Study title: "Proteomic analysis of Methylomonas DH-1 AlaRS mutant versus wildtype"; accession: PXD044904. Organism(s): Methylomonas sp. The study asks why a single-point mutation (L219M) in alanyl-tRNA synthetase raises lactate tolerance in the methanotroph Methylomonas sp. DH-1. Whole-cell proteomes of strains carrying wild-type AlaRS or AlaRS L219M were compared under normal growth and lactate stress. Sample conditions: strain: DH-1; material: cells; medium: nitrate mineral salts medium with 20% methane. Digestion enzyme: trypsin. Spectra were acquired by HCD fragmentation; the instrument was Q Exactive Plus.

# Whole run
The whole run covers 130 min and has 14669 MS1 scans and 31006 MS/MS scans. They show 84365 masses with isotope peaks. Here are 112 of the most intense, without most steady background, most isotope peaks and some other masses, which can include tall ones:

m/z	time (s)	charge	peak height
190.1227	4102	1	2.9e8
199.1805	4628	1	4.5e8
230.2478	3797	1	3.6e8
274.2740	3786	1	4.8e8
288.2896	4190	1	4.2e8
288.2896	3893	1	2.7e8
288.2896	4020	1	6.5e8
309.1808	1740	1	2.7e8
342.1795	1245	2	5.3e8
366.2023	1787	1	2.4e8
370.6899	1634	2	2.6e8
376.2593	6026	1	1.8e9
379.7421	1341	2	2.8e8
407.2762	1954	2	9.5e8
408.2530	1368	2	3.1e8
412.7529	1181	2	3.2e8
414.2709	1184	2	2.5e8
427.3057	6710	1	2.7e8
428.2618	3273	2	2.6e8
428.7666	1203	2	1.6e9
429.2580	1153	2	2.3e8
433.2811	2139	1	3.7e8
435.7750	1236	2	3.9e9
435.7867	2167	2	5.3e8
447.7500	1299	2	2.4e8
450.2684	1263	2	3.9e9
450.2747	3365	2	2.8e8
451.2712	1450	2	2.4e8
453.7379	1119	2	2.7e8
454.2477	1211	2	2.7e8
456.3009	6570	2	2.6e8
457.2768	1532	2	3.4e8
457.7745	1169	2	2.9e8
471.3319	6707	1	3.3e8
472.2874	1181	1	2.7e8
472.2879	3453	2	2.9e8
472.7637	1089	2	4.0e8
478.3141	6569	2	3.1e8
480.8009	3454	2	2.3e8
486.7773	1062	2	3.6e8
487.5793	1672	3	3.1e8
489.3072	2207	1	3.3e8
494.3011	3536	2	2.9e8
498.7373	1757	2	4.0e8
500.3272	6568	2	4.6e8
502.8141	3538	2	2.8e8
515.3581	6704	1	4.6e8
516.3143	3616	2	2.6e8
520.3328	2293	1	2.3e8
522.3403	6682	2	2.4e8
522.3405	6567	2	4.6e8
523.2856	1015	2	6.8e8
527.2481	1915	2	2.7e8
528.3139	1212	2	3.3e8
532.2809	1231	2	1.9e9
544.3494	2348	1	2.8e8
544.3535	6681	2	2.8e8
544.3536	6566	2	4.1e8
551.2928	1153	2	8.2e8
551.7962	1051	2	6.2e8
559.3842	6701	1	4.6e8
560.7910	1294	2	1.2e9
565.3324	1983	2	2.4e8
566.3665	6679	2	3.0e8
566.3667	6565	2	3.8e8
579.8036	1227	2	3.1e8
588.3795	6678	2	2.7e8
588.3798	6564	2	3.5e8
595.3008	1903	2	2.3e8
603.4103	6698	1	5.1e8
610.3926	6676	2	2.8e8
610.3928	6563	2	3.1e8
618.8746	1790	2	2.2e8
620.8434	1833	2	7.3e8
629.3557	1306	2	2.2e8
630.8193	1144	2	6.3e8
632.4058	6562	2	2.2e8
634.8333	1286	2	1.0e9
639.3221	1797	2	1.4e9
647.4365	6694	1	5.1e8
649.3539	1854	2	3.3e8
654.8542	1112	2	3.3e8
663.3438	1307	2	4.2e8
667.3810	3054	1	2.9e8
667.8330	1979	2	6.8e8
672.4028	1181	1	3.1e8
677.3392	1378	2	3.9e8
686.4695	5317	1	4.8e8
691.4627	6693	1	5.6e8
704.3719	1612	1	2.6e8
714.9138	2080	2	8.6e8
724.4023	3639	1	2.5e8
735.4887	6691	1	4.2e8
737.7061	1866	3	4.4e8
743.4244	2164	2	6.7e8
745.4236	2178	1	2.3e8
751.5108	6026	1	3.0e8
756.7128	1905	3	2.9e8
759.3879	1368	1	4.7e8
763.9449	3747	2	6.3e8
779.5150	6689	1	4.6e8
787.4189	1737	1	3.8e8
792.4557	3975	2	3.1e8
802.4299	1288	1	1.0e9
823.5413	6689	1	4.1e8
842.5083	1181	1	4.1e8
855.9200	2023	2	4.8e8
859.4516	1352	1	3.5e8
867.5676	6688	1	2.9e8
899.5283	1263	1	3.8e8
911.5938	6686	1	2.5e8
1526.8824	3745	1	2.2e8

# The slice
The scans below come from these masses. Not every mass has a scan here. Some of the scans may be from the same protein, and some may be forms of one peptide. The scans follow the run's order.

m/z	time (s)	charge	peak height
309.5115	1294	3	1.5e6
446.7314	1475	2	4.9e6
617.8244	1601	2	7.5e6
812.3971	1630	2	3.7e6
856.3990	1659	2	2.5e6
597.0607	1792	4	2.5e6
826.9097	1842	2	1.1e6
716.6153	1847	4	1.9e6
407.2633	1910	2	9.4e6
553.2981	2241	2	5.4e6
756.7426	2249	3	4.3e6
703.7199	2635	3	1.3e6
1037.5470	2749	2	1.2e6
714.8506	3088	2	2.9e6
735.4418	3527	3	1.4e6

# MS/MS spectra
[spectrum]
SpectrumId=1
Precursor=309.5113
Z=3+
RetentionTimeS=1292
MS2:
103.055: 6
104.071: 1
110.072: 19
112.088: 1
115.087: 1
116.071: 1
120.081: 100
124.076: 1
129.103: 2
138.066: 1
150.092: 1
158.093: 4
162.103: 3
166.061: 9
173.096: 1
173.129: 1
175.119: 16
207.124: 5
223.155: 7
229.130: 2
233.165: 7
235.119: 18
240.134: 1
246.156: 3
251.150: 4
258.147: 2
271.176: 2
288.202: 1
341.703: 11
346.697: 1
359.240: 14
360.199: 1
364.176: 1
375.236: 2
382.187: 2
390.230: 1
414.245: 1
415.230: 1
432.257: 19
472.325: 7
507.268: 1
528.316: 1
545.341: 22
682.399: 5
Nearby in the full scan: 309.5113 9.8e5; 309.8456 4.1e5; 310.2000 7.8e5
First choice: FPHIGSLR
Confidence in the match: near certain, 99%
Assignments: 110.072 immonium H, 112.088 immonium R-NH3, 120.081 immonium F, 158.093 y1-NH3, 175.119 y1, 207.124 int(PH-CO), 223.155 int(HI-CO), 235.119 int(PH), 240.134 int(IGS-H2O), 251.150 int(HI), 258.147 int(IGS), 271.176 y2-NH3, 288.202 y2, 341.703 y6++, 364.176 b3-H2O, 375.236 y3, 382.187 b3, 390.230 y7++, 414.245 y4-H2O, 415.230 y4-NH3, 432.257 y4, 528.316 y5-NH3, 545.341 y5, 682.399 y6

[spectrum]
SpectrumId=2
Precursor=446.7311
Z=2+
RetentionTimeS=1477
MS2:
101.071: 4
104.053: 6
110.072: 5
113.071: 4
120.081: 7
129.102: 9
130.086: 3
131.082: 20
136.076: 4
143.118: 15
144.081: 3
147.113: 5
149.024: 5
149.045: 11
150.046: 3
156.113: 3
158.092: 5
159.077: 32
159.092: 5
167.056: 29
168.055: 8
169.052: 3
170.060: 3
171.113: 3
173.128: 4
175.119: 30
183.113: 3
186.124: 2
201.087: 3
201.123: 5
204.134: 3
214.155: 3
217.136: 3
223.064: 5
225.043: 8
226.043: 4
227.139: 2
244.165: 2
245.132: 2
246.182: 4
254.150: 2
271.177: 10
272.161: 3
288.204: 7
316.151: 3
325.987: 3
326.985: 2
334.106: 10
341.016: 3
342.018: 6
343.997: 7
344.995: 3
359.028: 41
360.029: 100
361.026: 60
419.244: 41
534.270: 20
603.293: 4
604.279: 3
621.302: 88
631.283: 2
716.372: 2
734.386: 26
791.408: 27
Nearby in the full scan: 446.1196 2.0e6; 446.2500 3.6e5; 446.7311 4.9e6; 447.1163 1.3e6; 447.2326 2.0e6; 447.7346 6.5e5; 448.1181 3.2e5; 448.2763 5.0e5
First choice: TGISM[+57.0215]AAGK
Confidence in the match: likely, 70%
Alternatives: ASINNM[+15.9949]VK, long shot, 5%
Assignments for the leading candidate: 104.053 immonium M, 129.102 y1-H2O, 130.086 y1-NH3, 131.082 a2, 147.113 y1, 159.077 b2, 186.124 y2-H2O, 204.134 y2, 244.165 a3, 254.150 b3-H2O, 272.161 b3, 534.270 y5, 603.293 y6-H2O, 604.279 y6-NH3, 621.302 y6, 716.372 y7-H2O, 734.386 y7, 791.408 y8

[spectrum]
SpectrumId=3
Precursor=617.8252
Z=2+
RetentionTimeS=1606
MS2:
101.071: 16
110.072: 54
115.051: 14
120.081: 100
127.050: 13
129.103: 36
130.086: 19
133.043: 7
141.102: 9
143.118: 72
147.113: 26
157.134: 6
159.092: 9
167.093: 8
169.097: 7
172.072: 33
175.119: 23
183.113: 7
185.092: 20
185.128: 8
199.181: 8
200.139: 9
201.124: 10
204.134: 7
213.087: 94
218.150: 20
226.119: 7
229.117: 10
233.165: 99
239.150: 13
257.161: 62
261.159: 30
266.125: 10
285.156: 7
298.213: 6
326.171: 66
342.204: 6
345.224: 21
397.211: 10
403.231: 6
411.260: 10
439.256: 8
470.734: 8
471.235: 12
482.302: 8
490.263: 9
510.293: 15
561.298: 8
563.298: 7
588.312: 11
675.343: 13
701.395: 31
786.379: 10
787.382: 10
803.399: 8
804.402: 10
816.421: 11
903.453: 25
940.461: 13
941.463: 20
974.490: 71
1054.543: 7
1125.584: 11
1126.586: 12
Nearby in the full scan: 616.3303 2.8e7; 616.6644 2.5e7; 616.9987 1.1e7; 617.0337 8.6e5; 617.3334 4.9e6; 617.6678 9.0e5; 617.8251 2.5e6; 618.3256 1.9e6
First choice: FIASDIQDVAR
Confidence in the match: near certain, 99%
Assignments: 101.071 immonium Q, 120.081 immonium F, 175.119 y1, 233.165 a2, 261.159 b2, 345.224 y3, 588.312 y5, 701.395 y6, 816.421 y7, 903.453 y8, 974.490 y9

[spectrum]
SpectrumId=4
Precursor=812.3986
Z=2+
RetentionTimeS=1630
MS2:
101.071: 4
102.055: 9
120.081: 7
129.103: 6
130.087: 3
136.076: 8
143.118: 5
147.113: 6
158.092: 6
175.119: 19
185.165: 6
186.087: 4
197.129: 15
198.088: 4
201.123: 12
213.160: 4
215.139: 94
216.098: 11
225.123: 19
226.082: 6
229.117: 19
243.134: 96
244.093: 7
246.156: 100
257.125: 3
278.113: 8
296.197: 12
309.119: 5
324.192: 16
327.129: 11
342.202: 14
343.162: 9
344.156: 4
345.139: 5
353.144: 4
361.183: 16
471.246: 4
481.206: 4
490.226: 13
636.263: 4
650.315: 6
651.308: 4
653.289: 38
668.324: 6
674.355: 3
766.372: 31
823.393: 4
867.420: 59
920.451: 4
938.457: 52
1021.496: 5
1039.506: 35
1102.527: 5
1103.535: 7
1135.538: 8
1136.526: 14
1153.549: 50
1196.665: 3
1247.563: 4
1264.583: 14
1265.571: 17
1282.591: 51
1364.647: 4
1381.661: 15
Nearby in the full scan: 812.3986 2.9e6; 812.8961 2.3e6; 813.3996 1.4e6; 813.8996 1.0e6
First choice: ELVENTATLYEDAR
Confidence in the match: near certain, 99%
Assignments: 102.055 a1, 136.076 immonium Y, 158.092 y1-NH3, 175.119 y1, 185.165 int(LV-CO), 198.088 int(NT-H2O), 201.123 int(VE-CO), 213.160 int(LV), 215.139 a2, 216.098 int(NT), 225.123 b2-H2O, 226.082 int(EN-H2O), 229.117 int(VE), 243.134 b2, 244.093 int(EN), 246.156 y2, 324.192 b3-H2O, 327.129 int(ENT-H2O), 342.202 b3, 343.162 int(VEN), 344.156 y3-NH3, 345.139 int(ENT), 361.183 y3, 471.246 b4, 490.226 y4, 636.263 y5-NH3, 653.289 y5, 668.324 b6-H2O, 766.372 y6, 867.420 y7, 920.451 y8-H2O, 938.457 y8, 1021.496 y9-H2O, 1039.506 y9, 1135.538 y10-H2O, 1136.526 y10-NH3, 1153.549 y10, 1264.583 y11-H2O, 1265.571 y11-NH3, 1282.591 y11, 1381.661 y12

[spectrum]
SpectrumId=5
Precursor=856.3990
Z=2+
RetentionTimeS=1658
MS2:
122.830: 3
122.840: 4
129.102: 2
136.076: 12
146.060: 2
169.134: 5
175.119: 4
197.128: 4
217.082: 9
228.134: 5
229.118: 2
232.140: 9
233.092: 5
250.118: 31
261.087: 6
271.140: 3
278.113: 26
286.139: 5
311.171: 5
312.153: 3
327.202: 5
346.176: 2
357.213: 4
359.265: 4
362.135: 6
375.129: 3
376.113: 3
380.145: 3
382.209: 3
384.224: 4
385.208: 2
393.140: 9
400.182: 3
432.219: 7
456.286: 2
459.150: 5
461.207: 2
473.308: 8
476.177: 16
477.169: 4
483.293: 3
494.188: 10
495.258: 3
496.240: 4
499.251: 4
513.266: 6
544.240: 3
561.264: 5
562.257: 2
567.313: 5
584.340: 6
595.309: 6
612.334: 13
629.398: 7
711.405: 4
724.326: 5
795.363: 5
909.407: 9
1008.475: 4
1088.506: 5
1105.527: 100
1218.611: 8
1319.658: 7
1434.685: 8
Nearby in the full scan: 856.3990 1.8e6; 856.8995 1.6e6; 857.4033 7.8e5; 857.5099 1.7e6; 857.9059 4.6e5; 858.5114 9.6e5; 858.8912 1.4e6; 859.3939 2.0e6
First choice: NYDTLPVNAYEAEGR
Confidence in the match: near certain, 99%
Assignments: 136.076 immonium Y, 169.134 int(PV-CO), 175.119 y1, 197.128 int(PV), 217.082 int(DT), 232.140 y2, 250.118 a2, 261.087 b2-NH3, 278.113 b2, 311.171 int(PVN), 362.135 int(YDT-H2O), 375.129 b3-H2O, 376.113 b3-NH3, 380.145 int(YDT), 382.209 int(PVNA), 393.140 b3, 432.219 y4, 476.177 b4-H2O, 494.188 b4, 544.240 y5-NH3, 561.264 y5, 724.326 y6, 795.363 y7, 909.407 y8, 1008.475 y9, 1088.506 y10-NH3, 1105.527 y10, 1218.611 y11, 1319.658 y12, 1434.685 y13

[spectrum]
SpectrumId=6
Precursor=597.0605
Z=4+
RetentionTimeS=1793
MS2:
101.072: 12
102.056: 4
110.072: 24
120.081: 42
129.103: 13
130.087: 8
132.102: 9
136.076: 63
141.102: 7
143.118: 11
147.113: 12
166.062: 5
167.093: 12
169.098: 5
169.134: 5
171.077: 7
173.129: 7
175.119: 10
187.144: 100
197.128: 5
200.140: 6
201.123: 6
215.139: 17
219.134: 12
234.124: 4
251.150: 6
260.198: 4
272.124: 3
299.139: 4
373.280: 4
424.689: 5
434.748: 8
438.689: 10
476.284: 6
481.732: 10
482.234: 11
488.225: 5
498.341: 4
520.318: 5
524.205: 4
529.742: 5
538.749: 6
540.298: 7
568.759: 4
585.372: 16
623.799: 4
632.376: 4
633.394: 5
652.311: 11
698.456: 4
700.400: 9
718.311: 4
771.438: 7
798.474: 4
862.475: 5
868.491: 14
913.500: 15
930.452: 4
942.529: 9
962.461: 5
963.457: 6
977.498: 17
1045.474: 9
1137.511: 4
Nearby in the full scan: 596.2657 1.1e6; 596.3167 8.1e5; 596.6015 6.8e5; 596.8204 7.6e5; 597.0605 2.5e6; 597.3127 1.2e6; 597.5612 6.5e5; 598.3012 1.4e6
First choice: [+57.0215]-HTGTGGGNHVTLGGITPADSPILR
Confidence in the match: long shot, 20%
Alternatives: HTGTGGGNH[+57.0215]VTLGGITPADSPILR, long shot, 5%; H[+57.0215]TGTGGGNHVTLGGITPADSPILR, long shot, 5%
The peaks do not settle the modification site.
Assignments for the leading candidate: 110.072 immonium H, 167.093 a1, 175.119 y1, 434.748 y8++, 438.689 b9++, 488.225 b10++, 498.341 y4, 529.742 b11-H2O++, 538.749 b11++, 585.372 y5, 623.799 b13++, 652.311 b14++, 700.400 y6, 771.438 y7, 868.491 y8

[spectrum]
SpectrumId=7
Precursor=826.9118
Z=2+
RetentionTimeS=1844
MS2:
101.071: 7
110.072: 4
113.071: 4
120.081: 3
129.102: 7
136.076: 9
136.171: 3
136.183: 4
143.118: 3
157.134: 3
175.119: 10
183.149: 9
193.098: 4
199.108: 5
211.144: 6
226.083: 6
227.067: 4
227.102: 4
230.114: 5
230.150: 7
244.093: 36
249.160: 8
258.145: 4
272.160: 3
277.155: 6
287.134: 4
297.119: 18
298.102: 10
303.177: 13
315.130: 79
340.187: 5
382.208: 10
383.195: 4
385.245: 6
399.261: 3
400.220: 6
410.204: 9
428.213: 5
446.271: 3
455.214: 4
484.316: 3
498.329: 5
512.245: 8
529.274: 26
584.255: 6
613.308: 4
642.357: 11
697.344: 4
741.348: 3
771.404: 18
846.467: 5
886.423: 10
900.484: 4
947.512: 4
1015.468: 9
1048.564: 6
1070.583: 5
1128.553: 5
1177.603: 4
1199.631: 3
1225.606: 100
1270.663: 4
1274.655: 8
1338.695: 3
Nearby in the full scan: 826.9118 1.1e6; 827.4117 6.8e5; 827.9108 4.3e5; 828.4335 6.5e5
First choice: QDAIPLEDEIPEQR
Confidence in the match: near certain, 99%
Assignments: 101.071 a1, 175.119 y1, 183.149 int(IP-CO), 199.108 int(PE-CO), 211.144 int(IP), 226.083 b2-H2O, 227.067 b2-NH3, 227.102 int(PE), 244.093 b2, 287.134 a3, 297.119 b3-H2O, 298.102 b3-NH3, 303.177 y2, 315.130 b3, 340.187 int(PLE), 400.220 a4, 410.204 b4-H2O, 428.213 b4, 455.214 int(PLED), 512.245 y4-NH3, 529.274 y4, 584.255 int(PLEDE), 613.308 y10++, 642.357 y5, 697.344 int(PLEDEI), 771.404 y6, 886.423 y7, 1015.468 y8, 1128.553 y9, 1225.606 y10, 1338.695 y11
Probably mixed in: IYTPETTSALEGITR/2 at m/z 826.43, with 277.155 b2, 446.271 y4, 846.467 y8, 947.512 y9, 1048.564 y10, 1177.603 y11, 1274.655 y12

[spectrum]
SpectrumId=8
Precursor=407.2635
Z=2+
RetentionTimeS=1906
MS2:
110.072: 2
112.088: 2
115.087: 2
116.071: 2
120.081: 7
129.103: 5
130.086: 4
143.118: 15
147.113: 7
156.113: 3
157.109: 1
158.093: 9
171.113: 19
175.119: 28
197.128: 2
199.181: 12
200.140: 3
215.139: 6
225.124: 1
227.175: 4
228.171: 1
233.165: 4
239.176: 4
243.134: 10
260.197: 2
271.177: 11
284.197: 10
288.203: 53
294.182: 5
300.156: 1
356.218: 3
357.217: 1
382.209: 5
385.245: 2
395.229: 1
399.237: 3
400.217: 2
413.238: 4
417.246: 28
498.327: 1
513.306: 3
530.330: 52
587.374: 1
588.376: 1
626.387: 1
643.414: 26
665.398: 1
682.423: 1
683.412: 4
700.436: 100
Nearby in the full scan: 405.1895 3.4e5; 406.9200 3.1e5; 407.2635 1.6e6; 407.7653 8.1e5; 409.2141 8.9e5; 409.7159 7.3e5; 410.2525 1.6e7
First choice: LGLLELR
Confidence in the match: near certain, 99%
Assignments: 112.088 immonium R-NH3, 143.118 a2, 157.109 y1-H2O, 158.093 y1-NH3, 171.113 b2, 175.119 y1, 199.181 int(LL-CO), 215.139 int(LE-CO), 225.124 int(LE-H2O), 227.175 int(LL), 243.134 int(LE), 271.177 y2-NH3, 284.197 b3, 288.203 y2, 356.218 int(LLE), 399.237 y3-H2O, 400.217 y3-NH3, 413.238 int(GLLE), 417.246 y3, 513.306 y4-NH3, 530.330 y4, 626.387 y5-NH3, 643.414 y5, 682.423 y6-H2O, 683.412 y6-NH3, 700.436 y6

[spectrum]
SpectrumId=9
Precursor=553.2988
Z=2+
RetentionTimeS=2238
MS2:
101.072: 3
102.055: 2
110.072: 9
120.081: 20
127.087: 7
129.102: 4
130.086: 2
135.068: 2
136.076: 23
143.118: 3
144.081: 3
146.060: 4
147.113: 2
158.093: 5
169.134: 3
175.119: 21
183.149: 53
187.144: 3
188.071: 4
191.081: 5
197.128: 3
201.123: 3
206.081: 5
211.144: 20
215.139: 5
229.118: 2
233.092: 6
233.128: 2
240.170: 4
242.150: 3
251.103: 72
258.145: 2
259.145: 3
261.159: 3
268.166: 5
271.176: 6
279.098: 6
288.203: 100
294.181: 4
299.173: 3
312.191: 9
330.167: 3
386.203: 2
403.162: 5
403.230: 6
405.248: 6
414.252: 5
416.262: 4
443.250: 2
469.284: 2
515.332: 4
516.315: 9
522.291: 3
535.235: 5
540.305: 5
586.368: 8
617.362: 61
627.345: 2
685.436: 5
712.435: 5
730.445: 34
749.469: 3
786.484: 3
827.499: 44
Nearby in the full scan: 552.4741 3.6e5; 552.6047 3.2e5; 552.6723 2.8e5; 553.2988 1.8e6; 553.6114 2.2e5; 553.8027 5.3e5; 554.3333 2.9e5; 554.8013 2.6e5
First choice: DYPLTLDLR
Confidence in the match: near certain, 99%
Assignments: 136.076 immonium Y, 158.093 y1-NH3, 175.119 y1, 183.149 int(PL-CO), 187.144 int(LT-CO), 197.128 int(LT-H2O), 201.123 int(LD-CO), 211.144 int(PL), 215.139 int(LT), 229.118 int(LD), 251.103 a2, 271.176 y2-NH3, 279.098 b2, 288.203 y2, 294.181 int(PLT-H2O), 312.191 int(PLT), 330.167 int(TLD), 386.203 y3-NH3, 403.230 y3, 405.248 y7-H2O++, 414.252 y7++, 443.250 int(LTLD), 516.315 y4, 540.305 int(PLTLD), 617.362 y5, 712.435 y6-H2O, 730.445 y6, 827.499 y7

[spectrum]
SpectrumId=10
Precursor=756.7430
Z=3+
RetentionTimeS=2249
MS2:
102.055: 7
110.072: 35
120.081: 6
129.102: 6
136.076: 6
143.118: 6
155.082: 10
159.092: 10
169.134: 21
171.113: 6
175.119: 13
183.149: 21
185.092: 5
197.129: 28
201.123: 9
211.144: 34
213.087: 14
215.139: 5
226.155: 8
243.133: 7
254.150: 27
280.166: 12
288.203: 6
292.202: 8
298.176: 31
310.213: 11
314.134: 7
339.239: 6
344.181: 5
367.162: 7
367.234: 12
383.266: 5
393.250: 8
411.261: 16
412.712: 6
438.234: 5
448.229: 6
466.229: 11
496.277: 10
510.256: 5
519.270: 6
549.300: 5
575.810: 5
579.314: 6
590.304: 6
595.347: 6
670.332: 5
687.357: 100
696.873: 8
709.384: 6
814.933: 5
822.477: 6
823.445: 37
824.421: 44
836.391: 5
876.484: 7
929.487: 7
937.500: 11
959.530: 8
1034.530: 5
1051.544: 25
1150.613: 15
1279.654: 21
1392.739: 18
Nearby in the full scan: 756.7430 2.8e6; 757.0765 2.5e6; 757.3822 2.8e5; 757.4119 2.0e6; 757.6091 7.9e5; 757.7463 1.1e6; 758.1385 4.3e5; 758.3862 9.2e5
First choice: LPVTPDPGVIEVNIHPAASWR
Confidence in the match: near certain, 99%
Assignments: 102.055 immonium E, 110.072 immonium H, 155.082 int(PG), 159.092 immonium W, 169.134 int(PV-CO), 175.119 y1, 183.149 a2, 185.092 int(PD-CO), 197.129 int(PV), 201.123 int(VT), 211.144 b2, 213.087 int(PD), 215.139 int(IE-CO), 243.133 int(IE), 254.150 int(PGV), 280.166 int(PVT-H2O), 292.202 b3-H2O, 298.176 int(PVT), 310.213 b3, 314.134 int(TPD), 344.181 y6++, 367.162 int(PDPG), 367.234 int(PGVI), 383.266 a4, 393.250 b4-H2O, 411.261 b4, 412.712 y7++, 448.229 y3, 466.229 int(PDPGV), 496.277 int(PGVIE), 510.256 int(PVTPD), 519.270 y4, 575.810 y10++, 579.314 int(PDPGVI), 590.304 y5, 595.347 int(PGVIEV), 670.332 y6-NH3, 687.357 y6, 696.873 y12++, 814.933 y15-NH3++, 823.445 y15++, 824.421 y7, 876.484 b9, 929.487 y17++, 937.500 y8, 1051.544 y9, 1150.613 y10, 1279.654 y11, 1392.739 y12

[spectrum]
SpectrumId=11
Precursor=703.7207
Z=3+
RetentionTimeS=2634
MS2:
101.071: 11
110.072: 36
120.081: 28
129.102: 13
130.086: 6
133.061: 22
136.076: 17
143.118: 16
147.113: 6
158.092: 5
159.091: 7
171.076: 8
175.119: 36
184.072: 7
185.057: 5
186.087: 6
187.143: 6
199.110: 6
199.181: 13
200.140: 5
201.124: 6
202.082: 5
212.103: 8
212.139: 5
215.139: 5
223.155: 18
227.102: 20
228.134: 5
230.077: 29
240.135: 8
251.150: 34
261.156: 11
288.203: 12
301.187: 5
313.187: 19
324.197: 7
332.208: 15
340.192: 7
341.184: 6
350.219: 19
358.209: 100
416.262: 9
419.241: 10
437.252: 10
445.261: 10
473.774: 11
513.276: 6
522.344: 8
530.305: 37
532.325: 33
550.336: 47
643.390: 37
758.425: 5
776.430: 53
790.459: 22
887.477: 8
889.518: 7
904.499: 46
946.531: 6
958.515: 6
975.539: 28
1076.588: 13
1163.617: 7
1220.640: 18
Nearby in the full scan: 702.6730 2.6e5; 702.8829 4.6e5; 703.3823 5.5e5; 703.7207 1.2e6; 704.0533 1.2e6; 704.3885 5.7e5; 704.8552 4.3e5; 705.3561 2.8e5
First choice: HLVSLPELGSTANFLNQLR
Confidence in the match: very likely, 95%
Alternatives: HLVSLPELGSTANFINQLR, long shot, 5%
I/L variants: identical fragment masses.
Assignments for the leading candidate: 101.071 immonium Q, 110.072 immonium H, 120.081 immonium F, 158.092 y1-NH3, 175.119 y1, 186.087 int(AN), 199.110 int(PE-CO), 200.140 int(LN-CO), 201.124 int(SL), 223.155 a2, 227.102 int(PE), 228.134 int(LN), 251.150 b2, 288.203 y2, 324.197 b6++, 332.208 b3-H2O, 350.219 b3, 416.262 y3, 419.241 b4-H2O, 437.252 b4, 445.261 b8++, 473.774 b9++, 513.276 y4-NH3, 522.344 a5, 530.305 y4, 532.325 b5-H2O, 550.336 b5, 643.390 y5, 758.425 b7-H2O, 776.430 b7, 790.459 y6, 887.477 y7-NH3, 889.518 b8, 904.499 y7, 946.531 b9, 958.515 y8-NH3, 975.539 y8, 1076.588 y9, 1163.617 y10, 1220.640 y11

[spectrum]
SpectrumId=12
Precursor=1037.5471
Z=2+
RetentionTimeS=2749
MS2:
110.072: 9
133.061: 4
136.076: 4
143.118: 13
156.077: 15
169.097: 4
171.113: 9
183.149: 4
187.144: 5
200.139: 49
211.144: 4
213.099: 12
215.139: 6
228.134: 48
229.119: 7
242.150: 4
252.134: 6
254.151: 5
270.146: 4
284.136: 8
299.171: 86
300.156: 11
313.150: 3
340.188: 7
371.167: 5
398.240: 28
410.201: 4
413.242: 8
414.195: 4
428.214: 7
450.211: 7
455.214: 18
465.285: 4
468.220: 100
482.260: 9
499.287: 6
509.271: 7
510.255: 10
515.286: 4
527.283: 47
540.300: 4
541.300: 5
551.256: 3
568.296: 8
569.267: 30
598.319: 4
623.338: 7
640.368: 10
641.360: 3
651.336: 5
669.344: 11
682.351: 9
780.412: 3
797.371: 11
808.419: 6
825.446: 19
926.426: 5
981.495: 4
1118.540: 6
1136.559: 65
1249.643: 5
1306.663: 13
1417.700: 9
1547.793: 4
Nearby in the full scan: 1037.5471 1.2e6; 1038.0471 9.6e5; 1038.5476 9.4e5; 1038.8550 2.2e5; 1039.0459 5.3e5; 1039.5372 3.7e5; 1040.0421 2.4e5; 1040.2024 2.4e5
First choice: [+57.0215]-GIAVEIQGIPLEDITPSAGH
Confidence in the match: likely, 70%
Assignments: 110.072 immonium H, 143.118 int(AV-CO), 156.077 y1, 171.113 int(AV), 183.149 int(IP-CO), 187.144 int(IT-CO), 200.139 a2, 211.144 int(IP), 213.099 y2, 215.139 int(IT), 228.134 b2, 229.119 int(VE), 242.150 int(IQ), 284.136 y3, 299.171 b3, 300.156 int(AVE), 313.150 int(PSAG), 340.188 int(PLE), 371.167 y4, 398.240 b4, 413.242 int(IAVE), 428.214 int(EIQG), 450.211 y5-H2O, 455.214 int(PLED), 468.220 y5, 499.287 a5, 509.271 b5-H2O, 527.283 b5, 551.256 y6-H2O, 568.296 int(PLEDI), 569.267 y6, 640.368 b6, 669.344 int(PLEDIT), 682.351 y7, 797.371 y8, 808.419 b8-NH3, 825.446 b8, 926.426 y9, 1118.540 y11-H2O, 1136.559 y11, 1249.643 y12, 1306.663 y13, 1417.700 y14-NH3, 1547.793 y15

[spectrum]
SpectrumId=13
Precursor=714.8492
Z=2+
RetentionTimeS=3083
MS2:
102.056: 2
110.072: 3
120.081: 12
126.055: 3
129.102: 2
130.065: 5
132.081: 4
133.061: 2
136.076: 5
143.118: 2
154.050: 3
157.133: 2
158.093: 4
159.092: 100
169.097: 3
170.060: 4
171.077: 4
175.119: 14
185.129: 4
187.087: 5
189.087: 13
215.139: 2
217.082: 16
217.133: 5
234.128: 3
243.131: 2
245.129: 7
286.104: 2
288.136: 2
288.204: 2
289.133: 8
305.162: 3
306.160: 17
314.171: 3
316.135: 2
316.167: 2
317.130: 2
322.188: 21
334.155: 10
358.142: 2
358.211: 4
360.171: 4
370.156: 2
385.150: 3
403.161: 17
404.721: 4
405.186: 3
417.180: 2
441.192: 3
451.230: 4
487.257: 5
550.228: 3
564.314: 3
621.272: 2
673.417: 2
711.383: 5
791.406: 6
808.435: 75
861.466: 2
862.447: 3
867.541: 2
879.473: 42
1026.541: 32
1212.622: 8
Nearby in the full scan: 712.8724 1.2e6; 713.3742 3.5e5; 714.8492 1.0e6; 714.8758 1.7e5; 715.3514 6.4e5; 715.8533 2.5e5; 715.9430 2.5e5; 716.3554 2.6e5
First choice: SEWFAPFLEFR
Confidence in the match: near certain, 99%
Assignments: 102.056 immonium E, 120.081 immonium F, 158.093 y1-NH3, 159.092 immonium W, 169.097 int(AP), 175.119 y1, 189.087 a2, 217.082 b2, 217.133 int(PF-CO), 245.129 int(PF), 305.162 y2-NH3, 306.160 int(WF-CO), 316.167 int(FAP), 322.188 y2, 334.155 int(WF), 358.211 int(PFL), 385.150 b3-H2O, 403.161 b3, 404.721 y6++, 451.230 y3, 487.257 int(PFLE), 550.228 b4, 564.314 y4, 621.272 b5, 711.383 y5, 791.406 y6-NH3, 808.435 y6, 861.466 y7-H2O, 862.447 y7-NH3, 879.473 y7, 1026.541 y8, 1212.622 y9

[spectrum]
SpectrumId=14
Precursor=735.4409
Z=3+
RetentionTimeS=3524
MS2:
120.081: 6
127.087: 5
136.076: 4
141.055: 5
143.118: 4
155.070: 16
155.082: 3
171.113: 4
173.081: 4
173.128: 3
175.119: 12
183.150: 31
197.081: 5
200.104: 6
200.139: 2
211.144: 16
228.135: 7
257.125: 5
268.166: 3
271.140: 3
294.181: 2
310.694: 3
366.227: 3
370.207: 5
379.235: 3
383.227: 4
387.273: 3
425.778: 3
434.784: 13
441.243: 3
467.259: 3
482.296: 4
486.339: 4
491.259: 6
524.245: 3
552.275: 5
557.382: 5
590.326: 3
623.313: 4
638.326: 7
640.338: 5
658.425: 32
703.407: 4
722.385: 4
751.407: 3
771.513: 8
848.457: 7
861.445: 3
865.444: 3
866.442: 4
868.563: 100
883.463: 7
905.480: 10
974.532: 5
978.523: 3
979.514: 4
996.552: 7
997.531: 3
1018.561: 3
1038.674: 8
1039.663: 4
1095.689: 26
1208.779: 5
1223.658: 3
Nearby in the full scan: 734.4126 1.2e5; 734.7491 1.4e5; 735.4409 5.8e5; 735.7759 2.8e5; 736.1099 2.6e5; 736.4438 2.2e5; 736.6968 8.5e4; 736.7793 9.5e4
First choice: AQGLGNVVSGLIGGLPITAVIVR
Confidence in the match: near certain, 99%
Assignments: 143.118 int(GL-CO), 171.113 int(GL), 175.119 y1, 183.150 int(LP-CO), 200.104 b2, 211.144 int(LP), 228.135 int(GLG), 257.125 b3, 268.166 int(GLP), 271.140 int(GNV), 370.207 b4, 383.227 int(PITA), 387.273 y3, 425.778 y8-H2O++, 434.784 y8++, 482.296 int(PITAV), 486.339 y4, 524.245 b6-NH3, 557.382 y5, 623.313 b7-NH3, 640.338 b7, 658.425 y6, 722.385 b8-NH3, 771.513 y7, 865.444 b10-H2O, 866.442 b10-NH3, 868.563 y8, 883.463 b10, 978.523 b11-H2O, 979.514 b11-NH3, 996.552 b11, 1038.674 y10, 1095.689 y11, 1208.779 y12, 1223.658 b14
Probably mixed in: DGVPLLHEIPLIGPLFGGTTR/3 at m/z 734.75, with 491.259 y5, 638.326 y6, 751.407 y7, 861.445 b8, 905.480 y9, 974.532 b9

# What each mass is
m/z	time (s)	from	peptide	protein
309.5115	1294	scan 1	FPHIGSLR	IMP dehydrogenase (A0A291ILN7)
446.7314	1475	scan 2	TGISM[+57.0215]AAGK (uncertain)	-
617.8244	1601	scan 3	FIASDIQDVAR	IMP dehydrogenase (A0A291ILN7)
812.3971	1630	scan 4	ELVENTATLYEDAR	IMP dehydrogenase (A0A291ILN7)
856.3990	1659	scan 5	NYDTLPVNAYEAEGR	IMP dehydrogenase (A0A291ILN7)
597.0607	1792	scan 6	[+57.0215]-HTGTGGGNHVTLGGITPADSPILR (only a guess)	IMP dehydrogenase (A0A291ILN7), if the peptide is right
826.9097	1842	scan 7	QDAIPLEDEIPEQR	MopB-like protein (A0AA91DGC4)
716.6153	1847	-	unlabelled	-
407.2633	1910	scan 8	LGLLELR	IMP dehydrogenase (A0A291ILN7)
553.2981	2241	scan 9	DYPLTLDLR	IMP dehydrogenase (A0A291ILN7)
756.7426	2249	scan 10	LPVTPDPGVIEVNIHPAASWR	IMP dehydrogenase (A0A291ILN7)
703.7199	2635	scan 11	HLVSLPELGSTANFLNQLR	SLC26A/SulP transporter domain-containing protein (A0AA91D9E1)
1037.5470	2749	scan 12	[+57.0215]-GIAVEIQGIPLEDITPSAGH (uncertain)	SLC26A/SulP transporter domain-containing protein (A0AA91D9E1), if the peptide is right
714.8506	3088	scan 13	SEWFAPFLEFR	IMP dehydrogenase (A0A291ILN7)
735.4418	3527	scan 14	AQGLGNVVSGLIGGLPITAVIVR	SLC26A/SulP transporter domain-containing protein (A0AA91D9E1)

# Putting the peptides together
- Scans 1, 3, 4, 5, 8, 9, 10 and 13: 8 peptides of IMP dehydrogenase (A1356_02605, A0A291ILN7, Methylomonas koyamae). These scans cover residues 661-695, 833-839, 889-899, 910-928, 1050-1064 and 1091-1099 of its 1103 residues. Scan 6 may belong here too.
- Scans 11 and 14: 2 peptides of SLC26A/SulP transporter domain-containing protein (A1356_19375, A0AA91D9E1, Methylomonas koyamae). These scans cover residues 233-251 and 303-325 of its 519 residues. Scan 12 may belong here too.